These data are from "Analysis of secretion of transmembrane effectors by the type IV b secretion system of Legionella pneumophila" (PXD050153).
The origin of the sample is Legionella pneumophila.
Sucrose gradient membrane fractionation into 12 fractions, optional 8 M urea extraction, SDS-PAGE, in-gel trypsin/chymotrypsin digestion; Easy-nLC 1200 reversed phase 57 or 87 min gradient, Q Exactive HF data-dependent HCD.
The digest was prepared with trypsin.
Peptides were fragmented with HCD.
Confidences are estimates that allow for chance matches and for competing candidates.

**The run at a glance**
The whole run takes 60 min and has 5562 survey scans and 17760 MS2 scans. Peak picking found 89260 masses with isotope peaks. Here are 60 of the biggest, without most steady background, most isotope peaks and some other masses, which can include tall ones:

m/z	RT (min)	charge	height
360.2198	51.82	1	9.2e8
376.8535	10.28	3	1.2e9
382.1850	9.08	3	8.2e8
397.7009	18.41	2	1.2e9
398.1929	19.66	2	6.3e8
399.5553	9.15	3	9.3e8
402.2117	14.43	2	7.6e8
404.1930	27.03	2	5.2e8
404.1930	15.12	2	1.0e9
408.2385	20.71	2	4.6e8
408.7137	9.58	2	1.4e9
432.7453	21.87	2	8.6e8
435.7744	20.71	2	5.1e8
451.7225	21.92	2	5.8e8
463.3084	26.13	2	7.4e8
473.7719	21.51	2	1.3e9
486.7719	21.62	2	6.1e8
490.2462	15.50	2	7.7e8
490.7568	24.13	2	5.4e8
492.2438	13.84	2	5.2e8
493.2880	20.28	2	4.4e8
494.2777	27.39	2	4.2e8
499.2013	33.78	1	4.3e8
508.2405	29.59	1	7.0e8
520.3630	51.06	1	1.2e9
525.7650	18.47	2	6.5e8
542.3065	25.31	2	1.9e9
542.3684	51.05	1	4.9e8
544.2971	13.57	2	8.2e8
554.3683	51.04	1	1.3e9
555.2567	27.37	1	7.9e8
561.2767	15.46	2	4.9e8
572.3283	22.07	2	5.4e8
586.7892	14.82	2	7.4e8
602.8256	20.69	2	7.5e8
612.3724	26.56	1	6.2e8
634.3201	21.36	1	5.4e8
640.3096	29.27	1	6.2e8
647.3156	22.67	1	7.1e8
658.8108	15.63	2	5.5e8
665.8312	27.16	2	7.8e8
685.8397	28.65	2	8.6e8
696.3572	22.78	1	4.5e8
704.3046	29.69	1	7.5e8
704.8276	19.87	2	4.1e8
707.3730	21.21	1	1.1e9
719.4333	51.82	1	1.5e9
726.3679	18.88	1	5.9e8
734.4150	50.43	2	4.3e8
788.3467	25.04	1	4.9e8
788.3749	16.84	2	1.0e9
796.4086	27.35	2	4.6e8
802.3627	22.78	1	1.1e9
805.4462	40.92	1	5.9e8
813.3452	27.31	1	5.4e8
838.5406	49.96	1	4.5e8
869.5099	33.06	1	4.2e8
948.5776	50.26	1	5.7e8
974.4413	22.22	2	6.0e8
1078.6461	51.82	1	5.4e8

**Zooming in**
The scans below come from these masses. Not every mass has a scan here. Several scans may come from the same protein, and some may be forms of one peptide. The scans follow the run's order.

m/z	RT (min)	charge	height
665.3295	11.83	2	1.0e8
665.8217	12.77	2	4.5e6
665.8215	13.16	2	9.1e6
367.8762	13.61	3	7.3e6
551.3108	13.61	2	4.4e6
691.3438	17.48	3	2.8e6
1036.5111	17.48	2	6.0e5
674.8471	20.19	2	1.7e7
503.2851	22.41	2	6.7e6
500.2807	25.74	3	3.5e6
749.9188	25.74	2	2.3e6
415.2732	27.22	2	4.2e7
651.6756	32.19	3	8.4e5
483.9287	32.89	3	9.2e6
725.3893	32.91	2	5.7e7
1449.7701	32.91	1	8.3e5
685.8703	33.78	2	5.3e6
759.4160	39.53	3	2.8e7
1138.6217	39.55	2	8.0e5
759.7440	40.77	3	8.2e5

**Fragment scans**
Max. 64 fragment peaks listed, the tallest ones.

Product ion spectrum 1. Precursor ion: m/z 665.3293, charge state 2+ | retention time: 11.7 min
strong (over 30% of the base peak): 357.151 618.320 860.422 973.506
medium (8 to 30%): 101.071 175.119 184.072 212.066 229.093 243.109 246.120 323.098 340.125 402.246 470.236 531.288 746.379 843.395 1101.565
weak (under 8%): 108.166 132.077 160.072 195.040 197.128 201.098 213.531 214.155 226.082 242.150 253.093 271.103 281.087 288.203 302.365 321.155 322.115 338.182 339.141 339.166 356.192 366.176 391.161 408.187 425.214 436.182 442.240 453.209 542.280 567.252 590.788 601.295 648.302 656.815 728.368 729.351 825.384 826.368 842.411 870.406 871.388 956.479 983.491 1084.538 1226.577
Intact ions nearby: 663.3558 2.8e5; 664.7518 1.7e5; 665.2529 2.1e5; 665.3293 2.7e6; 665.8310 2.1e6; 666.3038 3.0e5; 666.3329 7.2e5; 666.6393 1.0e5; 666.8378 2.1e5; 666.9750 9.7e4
Likeliest peptide: NNQINQSENLR
Estimated confidence: very strong, 99%
Peaks accounted for:
101.071  immonium Q
175.119  y(1)
201.098  a(2)
212.066  b(2)-NH3
214.155  int. QI-CO
229.093  b(2)
242.150  int. QI
243.109  int. NQ
288.203  y(2)
339.141  b(3)-H2O
340.125  b(3)-NH3
356.192  int. NQI
357.151  b(3)
402.246  y(3)
442.240  a(4)
453.209  b(4)-NH3
470.236  b(4)
531.288  y(4)
542.280  y(9)-H2O++
567.252  b(5)-NH3
601.295  y(5)-NH3
618.320  y(5)
656.815  prec-NH3++
728.368  y(6)-H2O
729.351  y(6)-NH3
746.379  y(6)
842.411  y(7)-H2O
843.395  y(7)-NH3
860.422  y(7)
956.479  y(8)-NH3
973.506  y(8)
1084.538  y(9)-NH3
1101.565  y(9)

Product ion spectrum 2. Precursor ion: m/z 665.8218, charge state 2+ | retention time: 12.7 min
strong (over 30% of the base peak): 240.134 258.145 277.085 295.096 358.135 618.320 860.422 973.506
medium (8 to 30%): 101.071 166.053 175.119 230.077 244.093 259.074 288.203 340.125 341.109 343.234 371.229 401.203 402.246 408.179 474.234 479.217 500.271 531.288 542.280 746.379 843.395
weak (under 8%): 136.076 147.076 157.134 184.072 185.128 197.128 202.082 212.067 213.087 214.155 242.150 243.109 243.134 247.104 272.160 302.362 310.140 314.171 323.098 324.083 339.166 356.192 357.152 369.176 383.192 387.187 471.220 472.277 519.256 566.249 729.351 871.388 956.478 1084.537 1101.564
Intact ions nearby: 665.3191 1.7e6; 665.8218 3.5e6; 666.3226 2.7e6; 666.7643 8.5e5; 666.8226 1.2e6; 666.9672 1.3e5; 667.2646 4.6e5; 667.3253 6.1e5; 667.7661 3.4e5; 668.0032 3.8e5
Relative to scan 1, this peptide measures about 0.99 Da heavier. The peaks in common include that scan's y(2), y(3), y(4), y(5), y(6), y(7), y(8) and y(9). Moved by the same mass: scan 1's b(2) to 230.077, b(3) to 358.135, b(4) to 471.220.
Likeliest peptide: N[+0.9840]NQINQSENLR
Estimated confidence: moderate, 70%
Other possibilities: NN[+0.9840]QINQSENLR (very weak, 30%)
The fragments leave the site open.
Peaks accounted for (top candidate):
101.071  immonium Q
175.119  y(1)
202.082  a(2)
212.067  b(2)-H2O
214.155  int. QI-CO
230.077  b(2)
242.150  int. QI
243.109  int. NQ
244.093  int. EN
288.203  y(2)
340.125  b(3)-H2O
341.109  b(3)-NH3
356.192  int. NQI
358.135  b(3)
402.246  y(3)
471.220  b(4)
531.288  y(4)
542.280  y(9)-H2O++
618.320  y(5)
729.351  y(6)-NH3
746.379  y(6)
843.395  y(7)-NH3
860.422  y(7)
956.478  y(8)-NH3
973.506  y(8)
1084.537  y(9)-NH3
1101.564  y(9)

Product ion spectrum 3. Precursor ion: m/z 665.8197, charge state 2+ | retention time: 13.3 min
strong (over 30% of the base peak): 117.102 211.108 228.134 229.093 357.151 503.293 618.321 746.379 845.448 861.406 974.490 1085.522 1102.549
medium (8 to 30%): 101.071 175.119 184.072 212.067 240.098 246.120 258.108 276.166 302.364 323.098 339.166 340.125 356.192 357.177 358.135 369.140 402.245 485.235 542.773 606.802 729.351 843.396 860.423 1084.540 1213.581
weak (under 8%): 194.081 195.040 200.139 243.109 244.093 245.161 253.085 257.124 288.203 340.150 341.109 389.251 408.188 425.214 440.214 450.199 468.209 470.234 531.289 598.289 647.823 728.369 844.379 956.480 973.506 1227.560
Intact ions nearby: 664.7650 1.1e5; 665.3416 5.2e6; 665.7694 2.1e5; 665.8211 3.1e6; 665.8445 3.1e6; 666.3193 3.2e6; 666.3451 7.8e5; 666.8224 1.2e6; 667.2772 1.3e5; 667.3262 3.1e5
Relative to scan 1, the neutral mass is about 0.98 Da heavier. Recurring here: that scan's b(3), b(4), y(1), y(2), y(3), y(4), y(5) and y(6). Moved by the same mass: that scan's y(7) to 861.406, y(8) to 974.490, y(9) to 1102.549.
Likeliest peptide: NNQIN[+0.9840]QSENLR
Estimated confidence: very strong, 99%
Peaks accounted for:
101.071  immonium Q
175.119  y(1)
200.139  int. NL-CO
212.067  b(2)-NH3
228.134  int. NL
229.093  b(2)
243.109  int. NQ
244.093  int. N[+0.9840]Q
288.203  y(2)
340.125  b(3)-NH3
356.192  int. NQI
357.151  b(3)
357.177  int. QIN[+0.9840]
402.245  y(3)
470.234  b(4)
485.235  int. QIN[+0.9840]Q
531.289  y(4)
542.773  y(9)-H2O++
618.321  y(5)
728.369  y(6)-H2O
729.351  y(6)-NH3
746.379  y(6)
843.396  y(7)-H2O
844.379  y(7)-NH3
861.406  y(7)
956.480  y(8)-H2O
974.490  y(8)
1084.540  y(9)-H2O
1085.522  y(9)-NH3
1102.549  y(9)

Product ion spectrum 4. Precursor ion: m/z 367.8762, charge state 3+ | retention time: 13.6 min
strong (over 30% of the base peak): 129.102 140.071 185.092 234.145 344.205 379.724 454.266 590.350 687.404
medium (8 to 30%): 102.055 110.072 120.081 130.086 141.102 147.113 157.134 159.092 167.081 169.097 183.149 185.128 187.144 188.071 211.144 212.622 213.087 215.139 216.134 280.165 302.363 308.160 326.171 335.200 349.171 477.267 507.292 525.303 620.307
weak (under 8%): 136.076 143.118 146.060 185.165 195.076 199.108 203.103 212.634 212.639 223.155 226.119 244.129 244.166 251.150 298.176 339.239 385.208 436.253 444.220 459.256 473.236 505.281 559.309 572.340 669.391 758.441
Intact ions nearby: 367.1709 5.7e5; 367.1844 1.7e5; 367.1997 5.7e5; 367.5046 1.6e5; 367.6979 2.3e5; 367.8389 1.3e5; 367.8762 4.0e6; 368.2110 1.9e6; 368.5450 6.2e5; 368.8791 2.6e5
Likeliest peptide: ETLAPLKDSK
Estimated confidence: very strong, 99%
Peaks accounted for:
102.055  a(1)
129.102  y(1)-H2O
130.086  y(1)-NH3
141.102  int. AP-CO
147.113  y(1)
157.134  int. LA-CO
169.097  int. AP
183.149  int. PL-CO
185.128  int. LA
187.144  int. TL-CO
203.103  a(2)
211.144  int. PL
213.087  b(2)-H2O
215.139  int. TL
216.134  y(2)-H2O
234.145  y(2)
244.129  int. KD
326.171  b(3)-H2O
335.200  y(6)-H2O++
339.239  int. PLK
344.205  y(6)++
349.171  y(3)
379.724  y(7)++
454.266  int. PLKD
459.256  y(4)-H2O
477.267  y(4)
572.340  y(5)-H2O
590.350  y(5)
669.391  y(6)-H2O
687.404  y(6)
758.441  y(7)

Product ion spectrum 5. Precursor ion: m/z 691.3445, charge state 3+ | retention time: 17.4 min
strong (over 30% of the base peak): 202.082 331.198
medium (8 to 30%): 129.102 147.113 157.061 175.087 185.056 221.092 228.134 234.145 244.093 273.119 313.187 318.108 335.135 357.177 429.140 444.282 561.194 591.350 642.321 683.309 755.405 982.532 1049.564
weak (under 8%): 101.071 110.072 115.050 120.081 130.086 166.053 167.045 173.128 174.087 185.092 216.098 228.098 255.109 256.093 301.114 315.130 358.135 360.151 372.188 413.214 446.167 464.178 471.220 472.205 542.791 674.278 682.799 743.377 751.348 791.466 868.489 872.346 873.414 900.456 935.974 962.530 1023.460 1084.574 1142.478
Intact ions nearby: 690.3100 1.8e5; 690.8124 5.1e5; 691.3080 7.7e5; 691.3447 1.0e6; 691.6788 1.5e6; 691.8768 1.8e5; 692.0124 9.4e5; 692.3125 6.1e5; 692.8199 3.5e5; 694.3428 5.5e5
Likeliest peptide: SNASQVHNNASGNTVFIPSK
Estimated confidence: very strong, 99%
Peaks accounted for:
101.071  immonium Q
110.072  immonium H
120.081  immonium F
129.102  y(1)-H2O
130.086  y(1)-NH3
147.113  y(1)
174.087  a(2)
185.056  b(2)-NH3
185.092  int. PS
202.082  b(2)
216.098  int. SQ
228.134  int. QV
234.145  y(2)
255.109  b(3)-H2O
256.093  b(3)-NH3
273.119  b(3)
313.187  y(3)-H2O
331.198  y(3)
360.151  b(4)
372.188  int. GNTV
444.282  y(4)
591.350  y(5)
682.799  b(14)-H2O++
743.377  y(14)++
791.466  y(7)
900.456  y(17)++
935.974  y(18)++
962.530  y(9)
1023.460  b(10)
1049.564  y(10)

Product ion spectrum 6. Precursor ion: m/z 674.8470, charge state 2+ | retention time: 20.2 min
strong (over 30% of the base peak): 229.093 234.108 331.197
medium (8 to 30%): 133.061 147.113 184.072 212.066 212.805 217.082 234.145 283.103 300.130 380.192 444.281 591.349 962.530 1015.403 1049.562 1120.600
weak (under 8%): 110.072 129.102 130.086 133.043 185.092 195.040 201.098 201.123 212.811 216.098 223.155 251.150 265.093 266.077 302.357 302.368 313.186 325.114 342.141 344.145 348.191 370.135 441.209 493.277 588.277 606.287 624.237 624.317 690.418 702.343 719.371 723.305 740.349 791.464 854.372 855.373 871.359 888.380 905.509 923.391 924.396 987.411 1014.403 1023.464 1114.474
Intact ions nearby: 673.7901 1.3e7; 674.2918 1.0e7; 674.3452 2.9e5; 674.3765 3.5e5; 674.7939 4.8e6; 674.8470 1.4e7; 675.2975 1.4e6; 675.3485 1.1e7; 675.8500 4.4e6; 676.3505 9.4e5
Against scan 5, the neutral mass is about 723.33 Da lighter. Recurring here: scan 5's y(1), y(2), y(3), y(4), y(5), y(7), y(9) and y(10). Moved by the same mass: scan 5's b(10) to 300.130 (b(3) here).
Likeliest peptide: NNASGNTVFIPSK
Estimated confidence: very strong, 99%
Peaks accounted for:
129.102  y(1)-H2O
130.086  y(1)-NH3
147.113  y(1)
185.092  int. PS
201.098  a(2)
201.123  int. TV
212.066  b(2)-NH3
216.098  int. NT
229.093  b(2)
234.145  y(2)
283.103  b(3)-NH3
300.130  b(3)
313.186  y(3)-H2O
331.197  y(3)
348.191  int. TVF
370.135  b(4)-NH3
444.281  y(4)
591.349  y(5)
690.418  y(6)
791.464  y(7)
888.380  b(9)-NH3
905.509  y(8)
962.530  y(9)
1049.562  y(10)
1120.600  y(11)

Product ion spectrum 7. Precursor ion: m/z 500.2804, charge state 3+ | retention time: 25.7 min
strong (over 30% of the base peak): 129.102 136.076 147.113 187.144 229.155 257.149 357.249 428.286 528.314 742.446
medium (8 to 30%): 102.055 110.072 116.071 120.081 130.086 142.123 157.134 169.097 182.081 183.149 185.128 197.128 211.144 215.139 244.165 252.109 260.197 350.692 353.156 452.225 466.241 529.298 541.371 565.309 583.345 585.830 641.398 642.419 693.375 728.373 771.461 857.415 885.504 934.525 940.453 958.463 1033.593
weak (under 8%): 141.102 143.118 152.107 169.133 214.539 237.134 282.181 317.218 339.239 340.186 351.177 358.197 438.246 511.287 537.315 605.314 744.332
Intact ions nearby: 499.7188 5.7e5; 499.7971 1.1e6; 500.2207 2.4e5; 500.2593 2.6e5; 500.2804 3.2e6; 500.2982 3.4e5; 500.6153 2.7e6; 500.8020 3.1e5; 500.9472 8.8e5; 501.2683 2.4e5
Likeliest peptide: LTNHVYETLAPLK
Estimated confidence: very strong, 99%
Peaks accounted for:
102.055  immonium E
110.072  immonium H
129.102  y(1)-H2O
130.086  y(1)-NH3
136.076  immonium Y
141.102  int. AP-CO
147.113  y(1)
157.134  int. LA-CO
169.097  int. AP
183.149  int. PL-CO
185.128  int. LA
187.144  a(2)
197.128  b(2)-H2O
211.144  int. PL
215.139  b(2)
237.134  int. HV
252.109  int. NH
260.197  y(2)
282.181  int. LAP
339.239  y(3)-H2O
351.177  int. NHV
353.156  int. TNH
357.249  y(3)
428.286  y(4)
438.246  a(4)
452.225  int. TNHV
466.241  b(4)
537.315  a(5)
541.371  y(5)
565.309  b(5)
585.830  y(10)++
642.419  y(6)
693.375  y(12)++
728.373  b(6)
771.461  y(7)
857.415  b(7)
934.525  y(8)
940.453  b(8)-H2O
958.463  b(8)
1033.593  y(9)

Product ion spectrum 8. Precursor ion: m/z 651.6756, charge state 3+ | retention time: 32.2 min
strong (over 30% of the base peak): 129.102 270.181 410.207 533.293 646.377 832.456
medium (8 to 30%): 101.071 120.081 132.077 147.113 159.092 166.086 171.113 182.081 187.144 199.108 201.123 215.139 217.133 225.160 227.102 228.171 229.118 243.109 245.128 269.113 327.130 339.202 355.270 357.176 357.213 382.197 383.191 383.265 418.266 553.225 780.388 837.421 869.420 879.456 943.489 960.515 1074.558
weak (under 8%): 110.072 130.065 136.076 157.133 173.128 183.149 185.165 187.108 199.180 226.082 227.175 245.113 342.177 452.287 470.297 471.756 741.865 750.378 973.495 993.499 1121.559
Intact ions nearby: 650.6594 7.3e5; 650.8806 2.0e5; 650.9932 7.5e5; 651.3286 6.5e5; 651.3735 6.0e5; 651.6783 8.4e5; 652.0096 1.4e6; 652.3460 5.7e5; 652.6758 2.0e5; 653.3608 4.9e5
Likeliest peptide: VKPEPNDVNQWIDTGLK
Estimated confidence: strong, 95%
Peaks accounted for:
101.071  immonium Q
129.102  y(1)-H2O
147.113  y(1)
159.092  immonium W
201.123  y(4)-NH3++
228.171  b(2)
327.130  int. PND
342.177  int. VNQ
418.266  y(4)
471.756  y(8)-H2O++
533.293  y(5)
553.225  int. PEPND
646.377  y(6)
741.865  y(13)-NH3++
750.378  y(13)++
780.388  b(7)
832.456  y(7)
879.456  b(8)
943.489  y(8)-NH3
960.515  y(8)
993.499  b(9)
1074.558  y(9)
1121.559  b(10)

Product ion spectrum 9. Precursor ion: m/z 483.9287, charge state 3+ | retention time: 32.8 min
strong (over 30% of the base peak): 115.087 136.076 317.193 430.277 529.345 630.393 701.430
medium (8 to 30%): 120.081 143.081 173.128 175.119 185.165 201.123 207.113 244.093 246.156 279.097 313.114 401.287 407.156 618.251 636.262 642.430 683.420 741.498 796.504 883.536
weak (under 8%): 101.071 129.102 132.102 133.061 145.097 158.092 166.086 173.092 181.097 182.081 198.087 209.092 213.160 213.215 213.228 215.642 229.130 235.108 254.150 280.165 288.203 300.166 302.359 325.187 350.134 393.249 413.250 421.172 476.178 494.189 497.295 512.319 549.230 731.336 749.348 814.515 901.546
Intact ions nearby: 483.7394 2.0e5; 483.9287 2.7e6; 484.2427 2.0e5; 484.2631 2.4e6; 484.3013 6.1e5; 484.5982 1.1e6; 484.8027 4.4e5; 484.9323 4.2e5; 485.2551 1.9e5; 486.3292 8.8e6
Likeliest peptide: AAYDQSIATVIAAR
Estimated confidence: very strong, 99%
Peaks accounted for:
101.071  immonium Q
115.087  a(2)
136.076  immonium Y
143.081  b(2)
145.097  int. AT-CO
158.092  y(1)-NH3
173.092  int. AT
173.128  int. SI-CO
175.119  y(1)
185.165  int. VI-CO
201.123  int. SI
207.113  int. AY-CO
213.160  int. VI
215.642  y(4)++
229.130  y(2)-NH3
235.108  int. AY
244.093  int. DQ
246.156  y(2)
279.097  int. YD
300.166  y(3)-NH3
317.193  y(3)
350.134  int. AYD
407.156  int. YDQ
413.250  y(4)-NH3
421.172  b(4)
430.277  y(4)
494.189  int. YDQS
512.319  y(5)-NH3
529.345  y(5)
549.230  b(5)
618.251  b(6)-H2O
630.393  y(6)
636.262  b(6)
683.420  y(7)-H2O
701.430  y(7)
731.336  b(7)-H2O
749.348  b(7)
796.504  y(8)-H2O
814.515  y(8)
883.536  y(9)-H2O
901.546  y(9)

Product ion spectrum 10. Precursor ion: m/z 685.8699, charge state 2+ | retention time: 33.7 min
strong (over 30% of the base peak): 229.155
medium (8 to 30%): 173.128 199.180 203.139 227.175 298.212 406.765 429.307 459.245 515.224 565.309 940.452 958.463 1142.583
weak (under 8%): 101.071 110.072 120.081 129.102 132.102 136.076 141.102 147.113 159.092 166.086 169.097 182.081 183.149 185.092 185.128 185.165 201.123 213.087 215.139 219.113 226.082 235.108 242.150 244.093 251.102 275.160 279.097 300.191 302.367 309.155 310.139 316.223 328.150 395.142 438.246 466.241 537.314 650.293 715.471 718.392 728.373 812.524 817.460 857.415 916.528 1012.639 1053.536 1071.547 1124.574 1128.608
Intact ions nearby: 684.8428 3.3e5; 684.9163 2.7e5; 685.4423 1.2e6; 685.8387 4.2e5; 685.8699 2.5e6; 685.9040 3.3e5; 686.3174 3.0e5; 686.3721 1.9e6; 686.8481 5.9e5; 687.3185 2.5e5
Relative to scan 7, the neutral mass is about 128.09 Da lighter. Shared peaks include scan 7's b(2), b(4), b(5), b(6), b(7) and b(8). Shifted by that mass: scan 7's y(2) to 132.102 (y(1) here), y(3) to 229.155 (y(2) here), y(4) to 300.191 (y(3) here).
Likeliest peptide: LTNHVYETLAPL
Estimated confidence: very strong, 99%
Peaks accounted for:
110.072  immonium H
132.102  y(1)
136.076  immonium Y
141.102  int. AP-CO
169.097  int. AP
185.128  int. LA
215.139  b(2)
229.155  y(2)
300.191  y(3)
438.246  a(4)
466.241  b(4)
537.314  a(5)
565.309  b(5)
728.373  b(6)
857.415  b(7)
940.452  b(8)-H2O
958.463  b(8)
1053.536  b(9)-H2O
1071.547  b(9)
1124.574  b(10)-H2O
1142.583  b(10)

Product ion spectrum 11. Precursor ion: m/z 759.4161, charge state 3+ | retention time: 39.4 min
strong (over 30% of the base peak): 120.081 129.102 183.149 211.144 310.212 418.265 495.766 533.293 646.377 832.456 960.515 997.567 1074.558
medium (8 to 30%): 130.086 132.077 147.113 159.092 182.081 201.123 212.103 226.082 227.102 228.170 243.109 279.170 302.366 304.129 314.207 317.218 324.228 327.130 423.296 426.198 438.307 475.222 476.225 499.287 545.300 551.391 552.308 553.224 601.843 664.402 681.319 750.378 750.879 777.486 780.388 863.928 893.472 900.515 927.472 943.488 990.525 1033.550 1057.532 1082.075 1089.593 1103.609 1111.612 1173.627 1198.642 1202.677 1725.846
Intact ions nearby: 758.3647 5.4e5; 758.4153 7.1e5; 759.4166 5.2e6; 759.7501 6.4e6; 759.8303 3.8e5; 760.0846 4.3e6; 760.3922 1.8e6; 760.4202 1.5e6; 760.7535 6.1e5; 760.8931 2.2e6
Against scan 8, this peptide measures about 323.22 Da heavier. Recurring here: that scan's y(1), y(4), y(5), y(6), y(7), y(8), y(9) and y(13)++. Shifted by that mass: that scan's b(2) to 551.391 (b(5) here), b(7) to 1103.609 (b(10) here), b(8) to 1202.677 (b(11) here).
Likeliest peptide: IPLVKPEPNDVNQWIDTGLK
Estimated confidence: very strong, 99%
Peaks accounted for:
129.102  y(1)-H2O
130.086  y(1)-NH3
147.113  y(1)
159.092  immonium W
183.149  a(2)
201.123  y(4)-NH3++
211.144  b(2)
212.103  int. PN
227.102  int. PE
228.170  int. VK
243.109  int. NQ
310.212  int. PLV
317.218  y(3)
324.228  b(3)
327.130  int. PND
418.265  y(4)
423.296  b(4)
426.198  int. PNDV
438.307  int. PLVK
533.293  y(5)
551.391  b(5)
552.308  b(10)++
553.224  int. PEPND
601.843  b(11)++
646.377  y(6)
664.402  int. PLVKPE
750.378  y(13)++
750.879  y(13)++ M+1
777.486  b(7)
832.456  y(7)
927.472  y(16)++
943.488  y(8)-NH3
960.515  y(8)
1033.550  y(18)++
1057.532  y(9)-NH3
1074.558  y(9)
1082.075  y(19)++
1103.609  b(10)
1173.627  y(10)
1202.677  b(11)
1725.846  y(15)
Apparently also in the isolation window: SSFSNPGDLLQNLK (2+, m/z 760.39): y(8) 900.515, y(9) 997.567, y(10) 1111.612, y(11) 1198.642

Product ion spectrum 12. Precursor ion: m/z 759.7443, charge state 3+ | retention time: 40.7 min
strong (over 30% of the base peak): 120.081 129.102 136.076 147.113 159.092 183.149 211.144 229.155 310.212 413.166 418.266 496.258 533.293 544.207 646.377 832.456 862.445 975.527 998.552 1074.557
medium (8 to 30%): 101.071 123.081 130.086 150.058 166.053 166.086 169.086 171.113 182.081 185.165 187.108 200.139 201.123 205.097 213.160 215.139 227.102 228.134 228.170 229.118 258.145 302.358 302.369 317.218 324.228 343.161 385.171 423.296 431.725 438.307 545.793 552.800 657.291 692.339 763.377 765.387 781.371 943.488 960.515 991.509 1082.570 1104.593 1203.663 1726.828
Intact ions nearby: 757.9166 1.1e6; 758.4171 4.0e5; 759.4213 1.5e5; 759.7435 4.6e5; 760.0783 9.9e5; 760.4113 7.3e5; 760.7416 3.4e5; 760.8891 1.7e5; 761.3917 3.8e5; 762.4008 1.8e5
Against scan 11, the neutral mass is about 0.98 Da heavier. Shared peaks include scan 11's y(1), y(3), y(4), y(5), y(6), y(7), y(8) and y(9). Shifted by that mass, divided by the ion's charge: that scan's b(10) to 1104.593, b(10)++ to 552.800, b(11) to 1203.663, y(15) to 1726.828, y(19)++ to 1082.570.
Likeliest peptide: IPLVKPEPN[+0.9840]DVNQWIDTGLK
Estimated confidence: strong, 90%
Peaks accounted for:
101.071  immonium Q
129.102  y(1)-H2O
130.086  y(1)-NH3
147.113  y(1)
159.092  immonium W
171.113  int. GL
183.149  a(2)
185.165  int. LV-CO
201.123  y(4)-NH3++
211.144  b(2)
213.160  int. LV
227.102  int. PE
228.170  int. VK
229.118  int. ID
258.145  y(5)-H2O++
310.212  int. PLV
317.218  y(3)
324.228  b(3)
418.266  y(4)
423.296  b(4)
438.307  int. PLVK
533.293  y(5)
552.800  b(10)++
646.377  y(6)
832.456  y(7)
943.488  y(8)-NH3
960.515  y(8)
1074.557  y(9)
1082.570  y(19)++
1104.593  b(10)
1203.663  b(11)
1726.828  y(15)

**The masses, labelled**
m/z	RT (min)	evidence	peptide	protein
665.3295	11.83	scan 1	NNQINQSENLR	Outer membrane protein TolC (Q5ZXN2)
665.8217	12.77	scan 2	N[+0.9840]NQINQSENLR (site uncertain)	Outer membrane protein TolC (Q5ZXN2)
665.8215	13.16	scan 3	NNQIN[+0.9840]QSENLR	Outer membrane protein TolC (Q5ZXN2)
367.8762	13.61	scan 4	ETLAPLKDSK	Outer membrane protein TolC (Q5ZXN2)
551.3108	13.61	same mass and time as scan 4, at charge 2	ETLAPLKDSK	Outer membrane protein TolC (Q5ZXN2)
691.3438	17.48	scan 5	SNASQVHNNASGNTVFIPSK	Outer membrane protein TolC (Q5ZXN2)
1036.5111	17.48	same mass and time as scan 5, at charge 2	SNASQVHNNASGNTVFIPSK	Outer membrane protein TolC (Q5ZXN2)
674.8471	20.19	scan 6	NNASGNTVFIPSK	Outer membrane protein TolC (Q5ZXN2)
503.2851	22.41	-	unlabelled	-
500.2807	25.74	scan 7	LTNHVYETLAPLK	Outer membrane protein TolC (Q5ZXN2)
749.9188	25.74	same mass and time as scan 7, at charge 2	LTNHVYETLAPLK	Outer membrane protein TolC (Q5ZXN2)
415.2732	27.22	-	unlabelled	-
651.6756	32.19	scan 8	VKPEPNDVNQWIDTGLK	Outer membrane protein TolC (Q5ZXN2)
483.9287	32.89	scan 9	AAYDQSIATVIAAR	Outer membrane protein TolC (Q5ZXN2)
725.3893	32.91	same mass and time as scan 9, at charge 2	AAYDQSIATVIAAR	Outer membrane protein TolC (Q5ZXN2)
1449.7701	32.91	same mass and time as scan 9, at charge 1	AAYDQSIATVIAAR	Outer membrane protein TolC (Q5ZXN2)
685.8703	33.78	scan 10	LTNHVYETLAPL	Outer membrane protein TolC (Q5ZXN2)
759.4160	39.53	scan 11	IPLVKPEPNDVNQWIDTGLK	Outer membrane protein TolC (Q5ZXN2)
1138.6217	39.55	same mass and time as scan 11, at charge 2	IPLVKPEPNDVNQWIDTGLK	Outer membrane protein TolC (Q5ZXN2)
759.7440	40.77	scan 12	IPLVKPEPN[+0.9840]DVNQWIDTGLK	Outer membrane protein TolC (Q5ZXN2)

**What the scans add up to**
- Scans 1, 2, 3, 4, 5, 6, 7, 8, 9, 10, 11 and 12: 9 peptides of Outer membrane protein TolC (lpg0699, Q5ZXN2). These scans cover residues 183-207, 209-244 and 278-297 of its 455 residues.